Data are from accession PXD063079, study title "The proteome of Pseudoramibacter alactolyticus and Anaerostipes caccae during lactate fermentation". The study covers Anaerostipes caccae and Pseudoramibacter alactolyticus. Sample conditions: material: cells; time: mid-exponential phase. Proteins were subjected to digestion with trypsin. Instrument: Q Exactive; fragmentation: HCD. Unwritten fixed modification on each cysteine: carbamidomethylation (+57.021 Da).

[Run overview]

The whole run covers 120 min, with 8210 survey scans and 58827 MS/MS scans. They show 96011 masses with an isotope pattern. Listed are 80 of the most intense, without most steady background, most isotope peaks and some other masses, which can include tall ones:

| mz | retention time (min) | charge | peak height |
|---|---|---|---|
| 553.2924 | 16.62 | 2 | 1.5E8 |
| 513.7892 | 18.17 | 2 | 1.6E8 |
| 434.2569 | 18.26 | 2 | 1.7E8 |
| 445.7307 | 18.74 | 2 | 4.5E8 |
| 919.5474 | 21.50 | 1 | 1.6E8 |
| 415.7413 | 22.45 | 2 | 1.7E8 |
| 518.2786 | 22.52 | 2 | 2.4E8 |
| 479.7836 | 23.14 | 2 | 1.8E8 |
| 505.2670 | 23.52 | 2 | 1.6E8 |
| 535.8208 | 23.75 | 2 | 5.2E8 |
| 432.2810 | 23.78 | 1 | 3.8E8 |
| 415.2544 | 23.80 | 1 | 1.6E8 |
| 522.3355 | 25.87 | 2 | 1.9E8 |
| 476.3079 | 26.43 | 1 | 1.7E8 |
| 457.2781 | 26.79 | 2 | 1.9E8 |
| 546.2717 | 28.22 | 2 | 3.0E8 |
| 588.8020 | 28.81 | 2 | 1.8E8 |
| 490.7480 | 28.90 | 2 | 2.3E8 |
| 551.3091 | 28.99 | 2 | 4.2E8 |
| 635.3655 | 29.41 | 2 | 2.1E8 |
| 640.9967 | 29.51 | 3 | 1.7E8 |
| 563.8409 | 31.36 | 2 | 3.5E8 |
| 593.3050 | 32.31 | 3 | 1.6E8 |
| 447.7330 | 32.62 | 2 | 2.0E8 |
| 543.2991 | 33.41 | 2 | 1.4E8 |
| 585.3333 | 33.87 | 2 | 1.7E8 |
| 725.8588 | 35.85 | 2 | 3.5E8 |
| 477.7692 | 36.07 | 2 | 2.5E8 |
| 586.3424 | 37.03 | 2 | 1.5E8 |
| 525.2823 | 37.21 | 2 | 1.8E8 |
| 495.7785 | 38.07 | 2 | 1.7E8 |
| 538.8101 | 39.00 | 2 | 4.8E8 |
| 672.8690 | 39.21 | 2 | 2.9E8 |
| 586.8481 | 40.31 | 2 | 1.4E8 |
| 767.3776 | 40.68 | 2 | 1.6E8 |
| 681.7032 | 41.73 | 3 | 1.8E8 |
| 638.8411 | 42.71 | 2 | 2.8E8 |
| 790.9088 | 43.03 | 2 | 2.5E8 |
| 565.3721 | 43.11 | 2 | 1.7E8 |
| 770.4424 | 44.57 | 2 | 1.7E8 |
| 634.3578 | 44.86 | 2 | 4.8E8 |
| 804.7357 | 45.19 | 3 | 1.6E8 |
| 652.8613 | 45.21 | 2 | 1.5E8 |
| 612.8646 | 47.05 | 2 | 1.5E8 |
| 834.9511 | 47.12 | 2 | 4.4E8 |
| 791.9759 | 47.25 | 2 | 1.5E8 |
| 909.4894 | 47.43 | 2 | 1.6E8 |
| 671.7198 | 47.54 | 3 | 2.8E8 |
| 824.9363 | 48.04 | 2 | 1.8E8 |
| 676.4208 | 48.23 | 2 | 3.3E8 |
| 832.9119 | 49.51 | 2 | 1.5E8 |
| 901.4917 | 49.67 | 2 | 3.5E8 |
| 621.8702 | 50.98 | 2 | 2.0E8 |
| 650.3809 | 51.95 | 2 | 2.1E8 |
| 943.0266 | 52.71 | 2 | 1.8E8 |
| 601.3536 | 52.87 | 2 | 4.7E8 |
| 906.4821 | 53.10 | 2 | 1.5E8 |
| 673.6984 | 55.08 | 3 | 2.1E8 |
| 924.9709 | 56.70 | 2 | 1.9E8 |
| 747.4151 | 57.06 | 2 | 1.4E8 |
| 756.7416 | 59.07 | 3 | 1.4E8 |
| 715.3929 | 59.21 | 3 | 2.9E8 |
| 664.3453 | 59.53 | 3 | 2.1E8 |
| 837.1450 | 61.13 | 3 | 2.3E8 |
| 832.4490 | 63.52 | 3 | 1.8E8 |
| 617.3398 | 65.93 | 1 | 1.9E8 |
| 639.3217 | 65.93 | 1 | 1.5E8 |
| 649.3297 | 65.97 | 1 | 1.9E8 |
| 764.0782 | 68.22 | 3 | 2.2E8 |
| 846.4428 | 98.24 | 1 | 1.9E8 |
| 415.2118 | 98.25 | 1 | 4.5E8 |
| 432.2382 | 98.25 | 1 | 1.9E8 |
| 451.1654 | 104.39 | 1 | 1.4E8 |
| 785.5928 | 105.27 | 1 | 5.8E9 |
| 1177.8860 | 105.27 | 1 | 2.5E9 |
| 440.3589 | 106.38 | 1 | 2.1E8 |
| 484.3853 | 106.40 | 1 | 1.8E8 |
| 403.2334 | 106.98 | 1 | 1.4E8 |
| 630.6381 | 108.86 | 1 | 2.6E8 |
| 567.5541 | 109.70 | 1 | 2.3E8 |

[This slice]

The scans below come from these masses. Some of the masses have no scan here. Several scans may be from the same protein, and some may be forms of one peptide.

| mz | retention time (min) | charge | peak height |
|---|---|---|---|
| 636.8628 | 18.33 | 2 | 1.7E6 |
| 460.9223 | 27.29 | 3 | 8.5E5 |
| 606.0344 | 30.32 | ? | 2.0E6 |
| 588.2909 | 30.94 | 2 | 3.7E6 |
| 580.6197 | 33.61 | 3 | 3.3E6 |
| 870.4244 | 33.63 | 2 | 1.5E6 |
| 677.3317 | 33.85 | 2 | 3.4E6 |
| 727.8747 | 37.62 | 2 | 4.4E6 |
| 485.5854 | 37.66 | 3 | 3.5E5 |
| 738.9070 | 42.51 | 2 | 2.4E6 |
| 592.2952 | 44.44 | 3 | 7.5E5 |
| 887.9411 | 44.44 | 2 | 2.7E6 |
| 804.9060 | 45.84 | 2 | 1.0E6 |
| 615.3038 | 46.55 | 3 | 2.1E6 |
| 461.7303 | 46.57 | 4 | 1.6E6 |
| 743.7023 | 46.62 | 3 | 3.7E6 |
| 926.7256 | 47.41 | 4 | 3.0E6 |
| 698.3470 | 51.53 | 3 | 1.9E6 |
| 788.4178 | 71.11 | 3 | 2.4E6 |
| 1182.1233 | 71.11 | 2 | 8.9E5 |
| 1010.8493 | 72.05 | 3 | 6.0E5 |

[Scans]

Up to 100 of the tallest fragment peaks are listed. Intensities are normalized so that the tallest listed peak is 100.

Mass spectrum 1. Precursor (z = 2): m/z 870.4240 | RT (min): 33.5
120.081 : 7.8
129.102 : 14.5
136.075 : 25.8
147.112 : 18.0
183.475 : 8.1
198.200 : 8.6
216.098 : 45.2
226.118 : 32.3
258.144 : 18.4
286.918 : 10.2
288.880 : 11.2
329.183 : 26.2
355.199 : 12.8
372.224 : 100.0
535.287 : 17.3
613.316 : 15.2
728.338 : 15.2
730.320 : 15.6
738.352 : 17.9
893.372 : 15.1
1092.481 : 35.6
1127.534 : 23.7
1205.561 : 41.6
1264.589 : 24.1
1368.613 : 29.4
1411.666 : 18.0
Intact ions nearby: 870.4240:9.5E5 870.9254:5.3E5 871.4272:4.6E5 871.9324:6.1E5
What each peak is: y1 (147.112), y3 (372.224), y4 (535.287), y9 (1127.534), y10 (1264.589), y11 (1411.666), b2 (216.098), b3 (329.183), b5 (613.316), b6 (728.338), b9 (1092.481), b10 (1205.561), b11 (1368.613), y1-H2O (129.102), y2-NH3 (258.144), y3-NH3 (355.199), internal PQ (226.118), imm. F (120.081), imm. Y (136.075)
Shortlist:
  TNLFHDSYNIYPQK, probability 99%

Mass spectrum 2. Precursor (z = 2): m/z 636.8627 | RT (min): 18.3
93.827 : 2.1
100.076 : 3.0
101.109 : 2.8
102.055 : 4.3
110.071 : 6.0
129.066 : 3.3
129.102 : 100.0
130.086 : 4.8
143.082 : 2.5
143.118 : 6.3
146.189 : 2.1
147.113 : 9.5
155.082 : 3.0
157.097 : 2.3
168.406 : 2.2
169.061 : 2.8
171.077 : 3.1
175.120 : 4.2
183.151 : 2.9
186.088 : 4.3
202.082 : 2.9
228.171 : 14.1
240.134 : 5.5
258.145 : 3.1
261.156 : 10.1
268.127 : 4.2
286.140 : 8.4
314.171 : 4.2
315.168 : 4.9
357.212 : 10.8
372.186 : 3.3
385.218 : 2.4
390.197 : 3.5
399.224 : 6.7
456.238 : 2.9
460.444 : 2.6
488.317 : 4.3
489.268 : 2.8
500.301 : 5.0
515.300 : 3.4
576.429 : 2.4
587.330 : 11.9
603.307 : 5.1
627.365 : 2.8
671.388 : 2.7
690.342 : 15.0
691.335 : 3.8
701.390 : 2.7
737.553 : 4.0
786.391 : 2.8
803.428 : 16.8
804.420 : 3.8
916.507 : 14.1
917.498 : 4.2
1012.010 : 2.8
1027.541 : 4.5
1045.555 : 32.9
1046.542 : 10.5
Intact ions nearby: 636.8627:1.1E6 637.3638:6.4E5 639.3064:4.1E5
What each peak is: y1 (147.113), y2 (261.156), y3 (390.197), y4 (489.268), y5 (603.307), y6 (690.342), y7 (803.428), y8 (916.507), y9 (1045.555), y10 2+ (587.330), b2 (228.171), b3 (357.212), y1-H2O (129.102), y1-NH3 (130.086), y3-H2O (372.186), y9-H2O (1027.541), internal ISN (315.168), imm. K (101.109), imm. E (102.055)
Shortlist:
  VKEIISNVENK, probability 99%

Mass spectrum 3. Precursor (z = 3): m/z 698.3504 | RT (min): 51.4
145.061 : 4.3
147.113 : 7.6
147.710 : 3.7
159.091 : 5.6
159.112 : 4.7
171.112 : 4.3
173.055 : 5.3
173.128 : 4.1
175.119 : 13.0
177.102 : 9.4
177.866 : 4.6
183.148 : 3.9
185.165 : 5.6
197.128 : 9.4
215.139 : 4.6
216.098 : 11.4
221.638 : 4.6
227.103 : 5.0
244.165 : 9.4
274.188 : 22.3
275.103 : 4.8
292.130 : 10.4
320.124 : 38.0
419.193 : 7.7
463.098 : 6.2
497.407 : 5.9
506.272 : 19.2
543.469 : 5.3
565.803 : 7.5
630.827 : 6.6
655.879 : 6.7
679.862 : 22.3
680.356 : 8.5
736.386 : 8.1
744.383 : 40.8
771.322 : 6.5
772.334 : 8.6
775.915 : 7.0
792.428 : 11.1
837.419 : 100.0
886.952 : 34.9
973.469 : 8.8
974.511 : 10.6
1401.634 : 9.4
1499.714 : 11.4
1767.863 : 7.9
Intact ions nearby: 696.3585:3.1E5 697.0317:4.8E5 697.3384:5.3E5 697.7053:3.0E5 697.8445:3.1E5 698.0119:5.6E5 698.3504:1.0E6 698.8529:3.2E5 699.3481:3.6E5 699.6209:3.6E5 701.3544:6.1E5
What each peak is: y1 (175.119), y2 (274.188), y9 2+ (565.803), y11 2+ (679.862), y12 2+ (744.383), y13 2+ (837.419), y14 2+ (886.952), b2 (173.055), b3 (320.124), b4 (419.193), a2 (145.061), a3 (292.130), internal LT-H2O (197.128), internal LT (215.139), internal PE (227.103), imm. W (159.091)
Shortlist:
  DGFVWEVERPELTMEVR at M+1, probability 99%

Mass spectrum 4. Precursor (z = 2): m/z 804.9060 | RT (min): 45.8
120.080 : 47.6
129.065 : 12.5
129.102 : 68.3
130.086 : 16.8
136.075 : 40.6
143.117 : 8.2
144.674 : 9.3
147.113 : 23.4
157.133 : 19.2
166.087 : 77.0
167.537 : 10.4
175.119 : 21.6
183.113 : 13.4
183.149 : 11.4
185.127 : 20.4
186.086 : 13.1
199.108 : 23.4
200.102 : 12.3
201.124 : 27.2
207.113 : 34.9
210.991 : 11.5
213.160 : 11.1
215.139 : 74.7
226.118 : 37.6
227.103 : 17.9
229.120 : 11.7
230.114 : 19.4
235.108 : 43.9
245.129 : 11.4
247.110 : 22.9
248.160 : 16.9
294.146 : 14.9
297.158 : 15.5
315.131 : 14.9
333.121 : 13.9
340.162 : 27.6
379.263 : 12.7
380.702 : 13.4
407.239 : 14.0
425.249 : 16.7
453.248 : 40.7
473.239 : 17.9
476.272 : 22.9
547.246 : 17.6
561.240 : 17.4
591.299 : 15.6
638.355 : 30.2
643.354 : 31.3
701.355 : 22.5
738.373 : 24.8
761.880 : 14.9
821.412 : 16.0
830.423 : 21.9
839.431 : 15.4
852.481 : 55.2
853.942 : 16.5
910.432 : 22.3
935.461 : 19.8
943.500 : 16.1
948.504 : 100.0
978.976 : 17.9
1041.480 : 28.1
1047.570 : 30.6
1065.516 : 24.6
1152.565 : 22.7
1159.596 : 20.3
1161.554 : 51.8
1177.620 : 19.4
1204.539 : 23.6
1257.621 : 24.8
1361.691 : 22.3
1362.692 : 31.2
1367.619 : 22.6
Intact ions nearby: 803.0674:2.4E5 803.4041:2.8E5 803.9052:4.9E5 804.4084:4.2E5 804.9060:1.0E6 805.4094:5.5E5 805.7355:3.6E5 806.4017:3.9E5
What each peak is: y1 (175.119), y4 (476.272), y8 (910.432), y9 (1041.480), y10 (1204.539), y11 (1367.619), imm. F (120.080), imm. Y (136.075)
Shortlist:
  KLYYMSAEFLMGR, probability 85%
Further peaks fit a co-eluting peptide: VM[Oxidation]GQEVPFLDLDTK, 2+, precursor 804.40. Ions: y1 (147.113), b2 (247.110), y2 (248.160), y5 (591.299), y8 (948.504), y9 (1047.570), y12 (1361.691)

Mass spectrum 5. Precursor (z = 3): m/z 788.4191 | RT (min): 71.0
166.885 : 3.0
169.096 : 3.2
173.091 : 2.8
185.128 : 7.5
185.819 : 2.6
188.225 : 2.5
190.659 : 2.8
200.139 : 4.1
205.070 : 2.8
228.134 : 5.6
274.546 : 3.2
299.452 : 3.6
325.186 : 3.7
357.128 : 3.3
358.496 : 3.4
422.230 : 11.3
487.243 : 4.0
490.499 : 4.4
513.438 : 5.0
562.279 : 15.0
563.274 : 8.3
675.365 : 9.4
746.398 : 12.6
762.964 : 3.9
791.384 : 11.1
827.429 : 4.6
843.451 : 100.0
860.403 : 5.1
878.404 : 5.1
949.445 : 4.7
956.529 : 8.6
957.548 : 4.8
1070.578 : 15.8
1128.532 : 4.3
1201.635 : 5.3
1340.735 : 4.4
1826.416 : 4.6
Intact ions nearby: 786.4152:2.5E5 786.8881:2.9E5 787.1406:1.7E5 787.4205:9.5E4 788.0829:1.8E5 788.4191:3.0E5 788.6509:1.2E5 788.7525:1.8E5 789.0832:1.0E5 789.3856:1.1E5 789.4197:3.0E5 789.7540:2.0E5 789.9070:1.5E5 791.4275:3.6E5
What each peak is: y5 (562.279), y6 (675.365), y7 (746.398), y8 (843.451), y8 2+ (422.230), y9 (956.529), y10 (1070.578), b2 (185.128), b5 (563.274), b7 (791.384), b8 (878.404), y4-H2O (487.243), b8-H2O (860.403), internal PA (169.096), internal LN-CO (200.139), internal LN (228.134), internal NLP (325.186)
Shortlist:
  LAACFLDSLSTLNLPAIGCGIR at M+1, probability 90%

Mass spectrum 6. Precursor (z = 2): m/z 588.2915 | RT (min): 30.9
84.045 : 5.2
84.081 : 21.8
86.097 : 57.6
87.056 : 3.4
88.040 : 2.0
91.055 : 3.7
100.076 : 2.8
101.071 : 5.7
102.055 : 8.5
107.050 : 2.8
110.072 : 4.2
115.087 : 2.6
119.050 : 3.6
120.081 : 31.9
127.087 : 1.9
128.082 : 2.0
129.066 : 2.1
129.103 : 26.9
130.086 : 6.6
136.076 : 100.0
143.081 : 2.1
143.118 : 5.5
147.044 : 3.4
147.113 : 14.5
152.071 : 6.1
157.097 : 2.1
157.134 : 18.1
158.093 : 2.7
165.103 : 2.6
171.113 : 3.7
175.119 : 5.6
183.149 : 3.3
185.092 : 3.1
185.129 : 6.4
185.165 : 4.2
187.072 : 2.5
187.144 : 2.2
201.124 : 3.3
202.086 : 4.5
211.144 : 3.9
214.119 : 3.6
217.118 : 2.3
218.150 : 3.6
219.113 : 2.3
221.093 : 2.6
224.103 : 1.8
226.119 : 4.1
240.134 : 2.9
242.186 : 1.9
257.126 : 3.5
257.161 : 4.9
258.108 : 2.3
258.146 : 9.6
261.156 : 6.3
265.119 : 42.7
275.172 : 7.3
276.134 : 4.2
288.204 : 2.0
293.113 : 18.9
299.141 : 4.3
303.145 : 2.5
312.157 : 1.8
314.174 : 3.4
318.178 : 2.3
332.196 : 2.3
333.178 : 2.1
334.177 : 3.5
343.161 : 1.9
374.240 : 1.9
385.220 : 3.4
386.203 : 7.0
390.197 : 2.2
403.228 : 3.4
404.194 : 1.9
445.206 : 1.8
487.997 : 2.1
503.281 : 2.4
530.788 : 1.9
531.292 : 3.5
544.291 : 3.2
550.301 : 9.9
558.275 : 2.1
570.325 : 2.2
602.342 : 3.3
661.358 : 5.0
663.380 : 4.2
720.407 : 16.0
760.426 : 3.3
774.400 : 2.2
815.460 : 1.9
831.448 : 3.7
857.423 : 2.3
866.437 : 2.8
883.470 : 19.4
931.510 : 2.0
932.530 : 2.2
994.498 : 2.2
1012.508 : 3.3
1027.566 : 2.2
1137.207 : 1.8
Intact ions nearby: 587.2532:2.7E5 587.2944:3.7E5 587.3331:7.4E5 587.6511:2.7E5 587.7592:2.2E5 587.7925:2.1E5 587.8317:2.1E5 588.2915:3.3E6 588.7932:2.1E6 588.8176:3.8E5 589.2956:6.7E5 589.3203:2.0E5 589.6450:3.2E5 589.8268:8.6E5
What each peak is: y1 (147.113), y2 (275.172), y3 (403.228), y4 (550.301), y5 (663.380), y5 2+ (332.196), y6 (720.407), y7 (883.470), y8 (1012.508), b2 (293.113), y1-H2O (129.103), y1-NH3 (130.086), y2-H2O (257.161), y2-NH3 (258.146), y3-H2O (385.220), y3-NH3 (386.203), y7-NH3 (866.437), y8-H2O (994.498), a2 (265.119), internal GL-CO (143.118), internal GL (171.113), internal YG (221.093), internal QQ (257.126), internal FQ (276.134), internal YGL (334.177), internal FQQ (404.194), imm. E-H2O (84.045), imm. K-NH3 (84.081), imm. L/I (86.097), imm. Q (101.071), imm. E (102.055), imm. F (120.081), imm. Y (136.076)
Shortlist:
  YEYGLFQQK, probability 99%

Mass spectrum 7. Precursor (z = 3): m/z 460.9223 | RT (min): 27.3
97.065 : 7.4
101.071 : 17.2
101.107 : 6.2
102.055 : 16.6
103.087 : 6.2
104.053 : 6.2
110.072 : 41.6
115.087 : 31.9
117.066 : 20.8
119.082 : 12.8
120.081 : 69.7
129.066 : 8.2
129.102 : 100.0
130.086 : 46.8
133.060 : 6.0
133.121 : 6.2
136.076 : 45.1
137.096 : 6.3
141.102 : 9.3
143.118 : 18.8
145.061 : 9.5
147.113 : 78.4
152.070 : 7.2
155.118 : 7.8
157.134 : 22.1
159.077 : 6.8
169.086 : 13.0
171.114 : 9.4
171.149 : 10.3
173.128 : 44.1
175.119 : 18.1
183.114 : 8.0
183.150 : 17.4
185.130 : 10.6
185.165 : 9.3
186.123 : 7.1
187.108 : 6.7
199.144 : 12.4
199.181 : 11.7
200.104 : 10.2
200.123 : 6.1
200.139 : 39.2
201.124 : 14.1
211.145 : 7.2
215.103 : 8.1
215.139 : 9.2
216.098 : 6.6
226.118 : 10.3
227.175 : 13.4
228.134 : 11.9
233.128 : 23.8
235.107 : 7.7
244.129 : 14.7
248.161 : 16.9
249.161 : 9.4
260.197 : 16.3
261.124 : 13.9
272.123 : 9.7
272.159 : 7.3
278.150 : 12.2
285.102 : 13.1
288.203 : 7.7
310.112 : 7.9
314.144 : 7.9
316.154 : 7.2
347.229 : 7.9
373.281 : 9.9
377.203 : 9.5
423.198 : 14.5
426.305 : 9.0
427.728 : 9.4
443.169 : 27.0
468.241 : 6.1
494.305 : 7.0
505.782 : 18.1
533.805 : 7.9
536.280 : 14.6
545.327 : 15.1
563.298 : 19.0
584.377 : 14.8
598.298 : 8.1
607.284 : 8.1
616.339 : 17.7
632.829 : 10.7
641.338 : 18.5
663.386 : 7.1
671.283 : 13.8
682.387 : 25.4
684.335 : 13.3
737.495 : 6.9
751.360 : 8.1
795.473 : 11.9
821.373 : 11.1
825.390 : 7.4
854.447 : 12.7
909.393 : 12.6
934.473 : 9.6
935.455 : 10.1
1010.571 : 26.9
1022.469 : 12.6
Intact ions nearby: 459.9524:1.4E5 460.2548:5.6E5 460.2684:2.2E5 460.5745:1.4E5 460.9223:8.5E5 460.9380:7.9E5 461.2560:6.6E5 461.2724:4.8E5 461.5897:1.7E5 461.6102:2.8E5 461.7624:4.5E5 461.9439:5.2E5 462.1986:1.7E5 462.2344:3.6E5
What each peak is: y1 (147.113), y2 (260.197), y3 (373.281), y5 (545.327), y6 (682.387), y7 (795.473), y9 (1010.571), y9 2+ (505.782), y12 2+ (641.338), b2 (215.103), b3 (272.123), y1-H2O (129.102), y1-NH3 (130.086), y12-NH3 2+ (632.829), a2 (187.108), a3 (244.129), internal HGD (310.112), internal LHGD (423.198), imm. Q (101.071), imm. K (101.107), imm. H (110.072)
Shortlist:
  VN[Deamidated]GVSQLHGDILK, probability 99%

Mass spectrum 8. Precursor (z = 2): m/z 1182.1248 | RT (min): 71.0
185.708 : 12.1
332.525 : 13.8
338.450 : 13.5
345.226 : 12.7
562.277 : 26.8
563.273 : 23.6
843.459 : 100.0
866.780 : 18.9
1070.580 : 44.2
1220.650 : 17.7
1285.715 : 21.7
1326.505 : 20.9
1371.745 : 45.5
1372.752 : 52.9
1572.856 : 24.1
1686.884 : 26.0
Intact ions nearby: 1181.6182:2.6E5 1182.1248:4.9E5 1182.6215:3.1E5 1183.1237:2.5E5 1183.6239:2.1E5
What each peak is: y3 (345.226), y5 (562.277), y8 (843.459), y10 (1070.580), y13 (1371.745), y16 (1686.884), y13 iso1 (1372.752)
Shortlist:
  LAACFLDSLSTLNLPAIGCGIR at M+1, probability 90%

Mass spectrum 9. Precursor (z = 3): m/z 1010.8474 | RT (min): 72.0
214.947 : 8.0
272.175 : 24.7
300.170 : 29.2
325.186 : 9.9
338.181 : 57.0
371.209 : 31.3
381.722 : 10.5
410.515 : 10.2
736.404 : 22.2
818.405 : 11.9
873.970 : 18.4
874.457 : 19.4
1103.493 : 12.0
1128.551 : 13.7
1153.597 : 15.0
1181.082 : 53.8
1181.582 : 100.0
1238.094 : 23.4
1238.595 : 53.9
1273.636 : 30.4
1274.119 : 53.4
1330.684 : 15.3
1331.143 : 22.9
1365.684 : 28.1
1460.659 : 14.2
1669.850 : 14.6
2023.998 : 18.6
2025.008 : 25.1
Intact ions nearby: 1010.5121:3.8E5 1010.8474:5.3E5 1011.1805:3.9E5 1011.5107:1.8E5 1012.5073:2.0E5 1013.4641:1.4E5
What each peak is: y2 (338.181), y6 (736.404), y15 2+ (873.970), y20 2+ (1181.082), y21 2+ (1238.094), y22 2+ (1273.636), y24 2+ (1365.684), b2 (300.170), b3 (371.209), a2 (272.175), y20 2+ iso1 (1181.582), y21 2+ iso1 (1238.595)
Shortlist:
  WLALANPELCDLIQDNVRGDLLGDYR at M+1, probability 85%

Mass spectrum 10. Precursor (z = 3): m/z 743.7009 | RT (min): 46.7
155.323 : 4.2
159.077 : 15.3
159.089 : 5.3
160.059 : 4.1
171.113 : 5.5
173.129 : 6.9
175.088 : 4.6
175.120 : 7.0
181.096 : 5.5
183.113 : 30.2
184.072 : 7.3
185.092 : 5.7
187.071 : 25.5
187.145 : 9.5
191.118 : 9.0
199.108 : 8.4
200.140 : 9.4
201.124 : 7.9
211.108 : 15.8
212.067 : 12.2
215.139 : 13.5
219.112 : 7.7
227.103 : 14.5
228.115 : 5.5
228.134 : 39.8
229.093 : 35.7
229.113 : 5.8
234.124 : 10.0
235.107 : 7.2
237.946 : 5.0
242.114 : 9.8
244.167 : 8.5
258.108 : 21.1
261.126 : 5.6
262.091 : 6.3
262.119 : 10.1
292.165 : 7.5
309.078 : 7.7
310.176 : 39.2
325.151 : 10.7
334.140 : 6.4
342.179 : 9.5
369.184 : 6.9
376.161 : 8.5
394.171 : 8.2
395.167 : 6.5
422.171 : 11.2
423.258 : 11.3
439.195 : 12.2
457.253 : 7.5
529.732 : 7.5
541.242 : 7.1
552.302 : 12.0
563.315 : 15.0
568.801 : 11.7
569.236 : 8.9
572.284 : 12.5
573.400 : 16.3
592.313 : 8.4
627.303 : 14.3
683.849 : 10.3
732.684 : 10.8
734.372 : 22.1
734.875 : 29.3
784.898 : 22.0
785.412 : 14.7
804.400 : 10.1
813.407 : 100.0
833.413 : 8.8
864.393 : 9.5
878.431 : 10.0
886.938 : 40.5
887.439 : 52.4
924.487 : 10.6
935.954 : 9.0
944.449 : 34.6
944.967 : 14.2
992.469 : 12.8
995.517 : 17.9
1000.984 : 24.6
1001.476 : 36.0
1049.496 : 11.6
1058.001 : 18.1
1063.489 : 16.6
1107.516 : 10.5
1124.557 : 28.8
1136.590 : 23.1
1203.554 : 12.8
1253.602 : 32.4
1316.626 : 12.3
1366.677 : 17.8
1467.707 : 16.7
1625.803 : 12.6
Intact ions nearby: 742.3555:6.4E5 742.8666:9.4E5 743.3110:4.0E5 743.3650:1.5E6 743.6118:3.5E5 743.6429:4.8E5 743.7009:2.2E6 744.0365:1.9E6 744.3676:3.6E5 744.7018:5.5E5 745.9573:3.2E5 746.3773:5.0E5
What each peak is: y2 (310.176), y3 (423.258), y4 (552.302), y7 (924.487), y8 (995.517), y9 (1124.557), y10 (1253.602), y10 2+ (627.303), y11 (1366.677), y11 2+ (683.849), y12 2+ (734.372), y13 2+ (784.898), y14 (1625.803), y14 2+ (813.407), y15 2+ (886.938), y17 2+ (1000.984), y18 2+ (1058.001), b2 (228.134), b3 (342.179), y2-H2O (292.165), y9-NH3 (1107.516), y14-H2O 2+ (804.400), y15-NH3 2+ (878.431), y17-NH3 2+ (992.469), y18-NH3 2+ (1049.496), b2-NH3 (211.108), b3-NH3 (325.151), b4-NH3 (439.195), a2 (200.140), internal GT (159.077), internal TL-CO (187.145), internal TL (215.139), internal NN (229.093), internal NF-CO (234.124), internal NF (262.119), internal NNF (376.161), y12 2+ iso1 (734.875), y15 2+ iso1 (887.439)
Shortlist:
  LNNNFGTTLEEATRDELYK at M+1, probability 98%

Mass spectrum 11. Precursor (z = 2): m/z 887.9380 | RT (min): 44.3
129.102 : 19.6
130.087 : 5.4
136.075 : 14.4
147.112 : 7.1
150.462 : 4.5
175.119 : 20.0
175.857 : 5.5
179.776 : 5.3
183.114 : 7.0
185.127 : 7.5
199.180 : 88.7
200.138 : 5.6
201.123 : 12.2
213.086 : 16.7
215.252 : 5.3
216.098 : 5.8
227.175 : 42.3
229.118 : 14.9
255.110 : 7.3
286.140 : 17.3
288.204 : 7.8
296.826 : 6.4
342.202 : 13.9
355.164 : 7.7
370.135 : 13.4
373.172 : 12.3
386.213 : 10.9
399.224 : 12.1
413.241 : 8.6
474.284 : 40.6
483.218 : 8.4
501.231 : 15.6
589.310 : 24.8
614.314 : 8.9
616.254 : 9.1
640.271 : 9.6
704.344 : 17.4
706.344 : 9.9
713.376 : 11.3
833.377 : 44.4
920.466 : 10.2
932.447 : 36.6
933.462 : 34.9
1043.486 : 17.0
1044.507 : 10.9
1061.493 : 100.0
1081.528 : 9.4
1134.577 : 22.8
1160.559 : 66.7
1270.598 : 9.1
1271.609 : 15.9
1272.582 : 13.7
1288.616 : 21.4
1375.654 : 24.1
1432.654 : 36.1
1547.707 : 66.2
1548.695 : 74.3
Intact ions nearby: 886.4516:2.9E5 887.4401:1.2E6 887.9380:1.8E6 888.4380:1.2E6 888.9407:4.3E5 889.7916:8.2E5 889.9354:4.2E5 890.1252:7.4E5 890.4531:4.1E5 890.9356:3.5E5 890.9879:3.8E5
What each peak is: y1 (175.119), y2 (288.204), y3 (474.284), y4 (589.310), y5 (704.344), y6 (833.377), y7 (932.447), y8 (1061.493), y9 (1160.559), y10 (1288.616), y11 (1375.654), y12 (1432.654), y13 (1547.707), b2 (227.175), b3 (342.202), b4 (399.224), b6 (614.314), b7 (713.376), y8-H2O (1043.486), y10-H2O (1270.598), a2 (199.180), internal ID-CO (201.123), internal SQ (216.098), internal ID (229.118), internal IDG (286.140), internal IDGS (373.172), y10-H2O iso1 (1271.609)
Shortlist:
  IIDGSQVEVEDDWLR at M+1, probability 99%

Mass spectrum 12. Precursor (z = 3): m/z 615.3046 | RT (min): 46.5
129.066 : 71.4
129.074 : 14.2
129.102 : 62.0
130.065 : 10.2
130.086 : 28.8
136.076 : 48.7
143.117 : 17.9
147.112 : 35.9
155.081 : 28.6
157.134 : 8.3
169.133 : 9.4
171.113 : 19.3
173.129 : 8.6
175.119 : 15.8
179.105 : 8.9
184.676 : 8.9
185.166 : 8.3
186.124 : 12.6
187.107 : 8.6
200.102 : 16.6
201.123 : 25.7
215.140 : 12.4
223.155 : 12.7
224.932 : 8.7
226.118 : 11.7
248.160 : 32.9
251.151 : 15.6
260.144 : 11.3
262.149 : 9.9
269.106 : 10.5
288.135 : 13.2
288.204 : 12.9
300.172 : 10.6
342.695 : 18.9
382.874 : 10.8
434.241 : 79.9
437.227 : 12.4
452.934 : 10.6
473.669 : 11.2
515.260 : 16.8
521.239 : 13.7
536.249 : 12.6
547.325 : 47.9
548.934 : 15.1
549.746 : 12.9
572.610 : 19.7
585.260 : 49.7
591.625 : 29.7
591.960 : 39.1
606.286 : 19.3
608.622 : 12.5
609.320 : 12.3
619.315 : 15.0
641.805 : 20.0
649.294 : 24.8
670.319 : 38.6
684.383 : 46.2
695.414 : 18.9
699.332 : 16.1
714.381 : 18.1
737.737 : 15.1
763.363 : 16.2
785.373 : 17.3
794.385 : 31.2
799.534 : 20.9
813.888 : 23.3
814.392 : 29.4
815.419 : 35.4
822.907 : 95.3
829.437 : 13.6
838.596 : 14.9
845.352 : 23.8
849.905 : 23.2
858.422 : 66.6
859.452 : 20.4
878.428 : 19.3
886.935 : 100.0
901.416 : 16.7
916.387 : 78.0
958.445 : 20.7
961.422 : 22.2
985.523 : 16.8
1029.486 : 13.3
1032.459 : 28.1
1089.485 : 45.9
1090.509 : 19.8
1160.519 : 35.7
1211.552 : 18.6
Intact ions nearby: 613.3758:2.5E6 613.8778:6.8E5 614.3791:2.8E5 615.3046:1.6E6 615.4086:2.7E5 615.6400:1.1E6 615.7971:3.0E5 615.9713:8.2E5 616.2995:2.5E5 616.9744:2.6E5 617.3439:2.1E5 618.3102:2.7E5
What each peak is: y1 (147.112), y2 (248.160), y3 (434.241), y4 (547.325), y5 (684.383), y5 2+ (342.695), y6 (815.419), y11 2+ (714.381), y12 2+ (794.385), y13 2+ (822.907), y13 3+ (548.934), y14 2+ (858.422), y15 2+ (886.935), y15 3+ (591.625), b2 (129.066), b3 (200.102), b9 (916.387), b10 (1029.486), b11 (1160.519), b12 2+ (649.294), y1-H2O (129.102), y1-NH3 (130.086), y13-H2O 2+ (813.888), y13-NH3 2+ (814.392), y14-NH3 2+ (849.905), y15-NH3 2+ (878.428), internal HL-CO (223.155), internal HL (251.151), internal MH (269.106), internal WT (288.135), internal LW (300.172), internal HLW (437.227), y15 3+ iso1 (591.960)
Shortlist:
  AGAGCIRDDIMHLWTK, probability 99%

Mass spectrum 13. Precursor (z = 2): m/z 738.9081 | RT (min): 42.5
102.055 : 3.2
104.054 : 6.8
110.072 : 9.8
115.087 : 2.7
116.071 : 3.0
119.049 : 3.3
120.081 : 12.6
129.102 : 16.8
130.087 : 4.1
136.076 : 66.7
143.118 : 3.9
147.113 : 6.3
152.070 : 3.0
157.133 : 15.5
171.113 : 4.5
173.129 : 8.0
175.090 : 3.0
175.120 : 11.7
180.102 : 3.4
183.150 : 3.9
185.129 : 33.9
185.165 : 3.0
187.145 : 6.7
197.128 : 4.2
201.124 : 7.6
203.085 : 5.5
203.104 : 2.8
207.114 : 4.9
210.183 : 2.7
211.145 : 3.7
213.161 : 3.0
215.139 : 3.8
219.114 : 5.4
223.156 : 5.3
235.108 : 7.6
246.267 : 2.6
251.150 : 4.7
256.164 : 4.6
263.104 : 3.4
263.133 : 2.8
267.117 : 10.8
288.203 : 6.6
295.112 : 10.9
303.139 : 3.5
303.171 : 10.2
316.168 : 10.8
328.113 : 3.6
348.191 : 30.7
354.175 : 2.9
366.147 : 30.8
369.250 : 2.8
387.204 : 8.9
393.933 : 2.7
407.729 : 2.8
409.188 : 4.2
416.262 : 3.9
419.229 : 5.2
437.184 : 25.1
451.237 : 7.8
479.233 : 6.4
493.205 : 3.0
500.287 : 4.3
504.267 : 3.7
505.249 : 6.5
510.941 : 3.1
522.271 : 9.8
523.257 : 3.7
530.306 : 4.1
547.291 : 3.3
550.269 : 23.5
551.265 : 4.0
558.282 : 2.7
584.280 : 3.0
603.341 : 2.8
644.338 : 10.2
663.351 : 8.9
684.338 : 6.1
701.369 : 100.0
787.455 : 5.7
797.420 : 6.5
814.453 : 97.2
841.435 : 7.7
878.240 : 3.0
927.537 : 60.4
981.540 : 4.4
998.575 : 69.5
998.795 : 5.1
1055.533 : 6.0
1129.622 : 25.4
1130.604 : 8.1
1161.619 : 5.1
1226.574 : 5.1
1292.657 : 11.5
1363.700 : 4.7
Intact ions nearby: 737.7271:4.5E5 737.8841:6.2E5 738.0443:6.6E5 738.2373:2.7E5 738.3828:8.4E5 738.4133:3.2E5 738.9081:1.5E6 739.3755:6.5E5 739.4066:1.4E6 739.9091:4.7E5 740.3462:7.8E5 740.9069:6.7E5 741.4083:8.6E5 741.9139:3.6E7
What each peak is: y1 (175.120), y2 (288.203), y3 (416.262), y4 (530.306), y6 (701.369), y7 (814.453), y7 2+ (407.729), y8 (927.537), y9 (998.575), y10 (1129.622), b2 (185.129), b3 (348.191), b4 (479.233), b5 (550.269), b6 (663.351), y6-NH3 (684.338), y7-NH3 (797.420), y9-NH3 (981.540), a2 (157.133), a4 (451.237), a5 (522.271), internal IG-CO (143.118), internal IG (171.113), internal MA-CO (175.090), internal MA (203.085), internal AY-CO (207.114), internal AY (235.108), internal YM-CO (267.117), internal YM (295.112), internal MAI (316.168), internal AYM (366.147), internal AYMA (437.184), imm. M (104.054), imm. Y (136.076)
Shortlist:
  IAYMAIIGNNQIR, probability 99%

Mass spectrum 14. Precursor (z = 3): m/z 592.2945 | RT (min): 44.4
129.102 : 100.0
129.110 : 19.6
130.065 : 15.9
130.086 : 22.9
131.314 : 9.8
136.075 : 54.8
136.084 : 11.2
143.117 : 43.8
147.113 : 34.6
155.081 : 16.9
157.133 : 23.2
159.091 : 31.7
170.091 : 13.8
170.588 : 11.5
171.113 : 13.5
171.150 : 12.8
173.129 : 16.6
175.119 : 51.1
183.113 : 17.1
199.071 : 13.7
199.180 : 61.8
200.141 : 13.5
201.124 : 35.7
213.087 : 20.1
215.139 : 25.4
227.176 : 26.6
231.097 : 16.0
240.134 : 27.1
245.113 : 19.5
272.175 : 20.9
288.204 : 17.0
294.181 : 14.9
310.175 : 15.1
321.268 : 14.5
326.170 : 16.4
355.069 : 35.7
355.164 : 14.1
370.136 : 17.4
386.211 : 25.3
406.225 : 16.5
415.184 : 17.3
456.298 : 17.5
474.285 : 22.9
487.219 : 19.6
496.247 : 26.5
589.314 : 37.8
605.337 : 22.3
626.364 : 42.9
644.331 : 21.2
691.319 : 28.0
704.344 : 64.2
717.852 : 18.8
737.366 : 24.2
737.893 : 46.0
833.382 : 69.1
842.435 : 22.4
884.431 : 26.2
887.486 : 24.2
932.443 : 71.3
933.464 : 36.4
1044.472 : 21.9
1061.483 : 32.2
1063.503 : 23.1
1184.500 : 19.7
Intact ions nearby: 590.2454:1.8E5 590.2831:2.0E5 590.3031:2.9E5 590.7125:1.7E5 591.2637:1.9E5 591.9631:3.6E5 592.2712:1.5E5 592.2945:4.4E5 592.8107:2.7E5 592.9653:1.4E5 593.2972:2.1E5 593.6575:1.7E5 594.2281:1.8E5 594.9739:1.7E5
What each peak is: y1 (175.119), y2 (288.204), y3 (474.285), y4 (589.314), y5 (704.344), y6 (833.382), y7 (932.443), y8 (1061.483), b2 (227.176), b8 (842.435), y8-NH3 (1044.472), a2 (199.180), imm. W (159.091)
Shortlist:
  IIDGSQVEVEDDWLR at M+1, probability 99%

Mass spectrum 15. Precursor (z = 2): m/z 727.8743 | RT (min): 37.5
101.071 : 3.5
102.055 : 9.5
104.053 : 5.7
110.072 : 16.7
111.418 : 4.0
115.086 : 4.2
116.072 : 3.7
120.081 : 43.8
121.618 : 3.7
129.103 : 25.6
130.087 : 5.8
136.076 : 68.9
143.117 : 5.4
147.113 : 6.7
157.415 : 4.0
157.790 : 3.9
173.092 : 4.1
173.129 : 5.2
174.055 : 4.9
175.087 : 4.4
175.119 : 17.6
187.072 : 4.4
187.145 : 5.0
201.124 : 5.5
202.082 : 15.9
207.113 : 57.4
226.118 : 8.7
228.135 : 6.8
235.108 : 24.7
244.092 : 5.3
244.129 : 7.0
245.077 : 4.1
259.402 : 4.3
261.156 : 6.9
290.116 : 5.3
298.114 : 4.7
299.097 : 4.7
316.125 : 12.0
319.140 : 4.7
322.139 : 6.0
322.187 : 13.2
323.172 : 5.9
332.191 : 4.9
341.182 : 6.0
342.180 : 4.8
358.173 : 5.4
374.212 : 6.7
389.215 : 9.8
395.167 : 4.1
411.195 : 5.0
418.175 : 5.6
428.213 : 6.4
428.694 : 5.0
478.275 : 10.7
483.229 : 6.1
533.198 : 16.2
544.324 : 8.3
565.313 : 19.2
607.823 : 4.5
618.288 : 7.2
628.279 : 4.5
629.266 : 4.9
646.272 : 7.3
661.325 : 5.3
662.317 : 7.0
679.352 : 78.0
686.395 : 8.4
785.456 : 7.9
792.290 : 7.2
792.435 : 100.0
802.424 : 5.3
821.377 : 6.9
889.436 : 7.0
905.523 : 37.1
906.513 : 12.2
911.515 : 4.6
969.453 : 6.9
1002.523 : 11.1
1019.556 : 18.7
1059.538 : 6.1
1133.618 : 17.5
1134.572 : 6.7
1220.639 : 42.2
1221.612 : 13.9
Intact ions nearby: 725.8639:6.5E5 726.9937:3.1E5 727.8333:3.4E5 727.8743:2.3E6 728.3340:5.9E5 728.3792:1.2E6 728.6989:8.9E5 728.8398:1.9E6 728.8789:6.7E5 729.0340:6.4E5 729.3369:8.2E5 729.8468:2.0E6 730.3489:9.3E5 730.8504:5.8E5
What each peak is: y1 (175.119), y2 (322.187), y4 (478.275), y5 (565.313), y6 (679.352), y7 (792.435), y8 (905.523), y9 (1019.556), y11 (1220.639), b2 (235.108), b3 (322.139), b4-H2O (418.175), b5-NH3 (533.198), a2 (207.113), internal SN (202.082), internal SGV-H2O (226.118), internal NL (228.135), internal SGV (244.129), internal SNN-H2O (298.114), internal SNN (316.125), internal NSGV (358.173), imm. F (120.081), imm. Y (136.076)
Shortlist:
  AYSNNLINSGVFR, probability 99%

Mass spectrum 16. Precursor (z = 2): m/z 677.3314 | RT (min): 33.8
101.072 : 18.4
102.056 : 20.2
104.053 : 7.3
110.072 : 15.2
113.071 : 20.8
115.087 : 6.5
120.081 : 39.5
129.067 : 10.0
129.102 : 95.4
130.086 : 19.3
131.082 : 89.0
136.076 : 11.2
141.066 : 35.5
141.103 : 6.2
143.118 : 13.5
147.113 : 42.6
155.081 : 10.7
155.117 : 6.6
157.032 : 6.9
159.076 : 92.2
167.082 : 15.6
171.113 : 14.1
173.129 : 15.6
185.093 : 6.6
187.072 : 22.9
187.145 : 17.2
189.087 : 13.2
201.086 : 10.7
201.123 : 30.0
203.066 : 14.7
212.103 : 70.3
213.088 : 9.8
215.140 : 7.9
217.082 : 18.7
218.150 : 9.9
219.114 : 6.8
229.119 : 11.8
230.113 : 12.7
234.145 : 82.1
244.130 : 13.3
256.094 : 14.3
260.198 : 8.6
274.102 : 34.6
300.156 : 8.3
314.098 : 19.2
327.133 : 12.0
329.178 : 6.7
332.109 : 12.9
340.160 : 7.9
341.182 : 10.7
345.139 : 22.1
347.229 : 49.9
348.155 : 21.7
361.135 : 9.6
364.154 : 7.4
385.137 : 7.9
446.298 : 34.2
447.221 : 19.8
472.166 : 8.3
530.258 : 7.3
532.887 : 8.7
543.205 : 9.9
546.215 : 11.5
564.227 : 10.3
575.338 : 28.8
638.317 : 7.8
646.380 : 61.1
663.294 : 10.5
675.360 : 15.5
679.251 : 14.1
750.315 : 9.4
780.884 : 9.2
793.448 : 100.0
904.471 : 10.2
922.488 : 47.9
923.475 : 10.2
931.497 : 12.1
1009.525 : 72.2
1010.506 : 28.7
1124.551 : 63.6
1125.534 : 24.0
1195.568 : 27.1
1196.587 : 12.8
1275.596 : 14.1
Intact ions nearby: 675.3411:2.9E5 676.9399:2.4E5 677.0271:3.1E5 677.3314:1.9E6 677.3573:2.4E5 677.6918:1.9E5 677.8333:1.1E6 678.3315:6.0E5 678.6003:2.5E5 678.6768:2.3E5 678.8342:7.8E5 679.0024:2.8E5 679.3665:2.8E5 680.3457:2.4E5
What each peak is: y1 (147.113), y2 (234.145), y3 (347.229), y4 (446.298), y5 (575.338), y6 (646.380), y7 (793.448), y8 (922.488), y9 (1009.525), y10 (1124.551), b2 (159.076), b3 (230.113), b4 (345.139), y1-H2O (129.102), y1-NH3 (130.086), y8-H2O (904.471), b2-H2O (141.066), b3-H2O (212.103), b4-H2O (327.133), b6-H2O (543.205), a2 (131.082), internal IS-CO (173.129), internal AD (187.072), internal SE-CO (189.087), internal AE (201.086), internal IS (201.123), internal DS (203.066), internal SE (217.082), internal FA (219.114), internal EV (229.119), internal SAD-H2O (256.094), internal SAD (274.102), internal AEV (300.156), internal DSE-H2O (314.098), internal DSE (332.109), internal EFA (348.155), internal SADS (361.135), internal SEF (364.154), internal FAEV (447.221), imm. E (102.056), imm. F (120.081)
Shortlist:
  ASADSEFAEVISK, probability 99%

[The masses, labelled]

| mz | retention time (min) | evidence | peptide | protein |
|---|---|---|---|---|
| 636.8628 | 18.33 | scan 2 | VKEIISNVENK | glgP |
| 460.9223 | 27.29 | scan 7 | VN[Deamidated]GVSQLHGDILK | glgP |
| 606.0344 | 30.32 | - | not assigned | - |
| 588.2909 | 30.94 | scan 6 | YEYGLFQQK | glgP |
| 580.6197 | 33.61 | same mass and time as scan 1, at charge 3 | TNLFHDSYNIYPQK | glgP |
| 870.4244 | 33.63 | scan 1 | TNLFHDSYNIYPQK | glgP |
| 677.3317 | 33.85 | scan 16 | ASADSEFAEVISK | glgP |
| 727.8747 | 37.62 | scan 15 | AYSNNLINSGVFR | glgP |
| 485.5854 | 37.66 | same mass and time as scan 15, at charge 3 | AYSNNLINSGVFR | glgP |
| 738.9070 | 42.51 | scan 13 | IAYMAIIGNNQIR | glgP |
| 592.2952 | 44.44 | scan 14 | IIDGSQVEVEDDWLR at M+1 | glgP |
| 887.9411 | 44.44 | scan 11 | IIDGSQVEVEDDWLR at M+1 | glgP |
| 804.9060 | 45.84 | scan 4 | KLYYMSAEFLMGR | glgP |
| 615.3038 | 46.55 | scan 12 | AGAGCIRDDIMHLWTK | glgP |
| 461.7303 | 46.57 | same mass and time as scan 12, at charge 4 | AGAGCIRDDIMHLWTK | glgP |
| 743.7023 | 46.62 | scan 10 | LNNNFGTTLEEATRDELYK at M+1 | glgP |
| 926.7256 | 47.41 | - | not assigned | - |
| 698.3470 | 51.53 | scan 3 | DGFVWEVERPELTMEVR at M+1 | glgP |
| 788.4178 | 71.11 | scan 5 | LAACFLDSLSTLNLPAIGCGIR at M+1 | glgP |
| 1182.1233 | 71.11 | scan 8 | LAACFLDSLSTLNLPAIGCGIR at M+1 | glgP |
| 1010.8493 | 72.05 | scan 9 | WLALANPELCDLIQDNVRGDLLGDYR at M+1 | glgP |

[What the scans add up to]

- Scans 1, 2, 3, 4, 5, 6, 7, 8, 9, 10, 11, 12, 13, 14, 15 and 16: 14 peptides of Alpha-1,4 glucan phosphorylase (glgP, B0M9V7, Anaerostipes caccae). These scans cover residues 10-55, 67-92, 125-187, 255-267, 407-419, 431-457 and 470-495 of its 817 residues.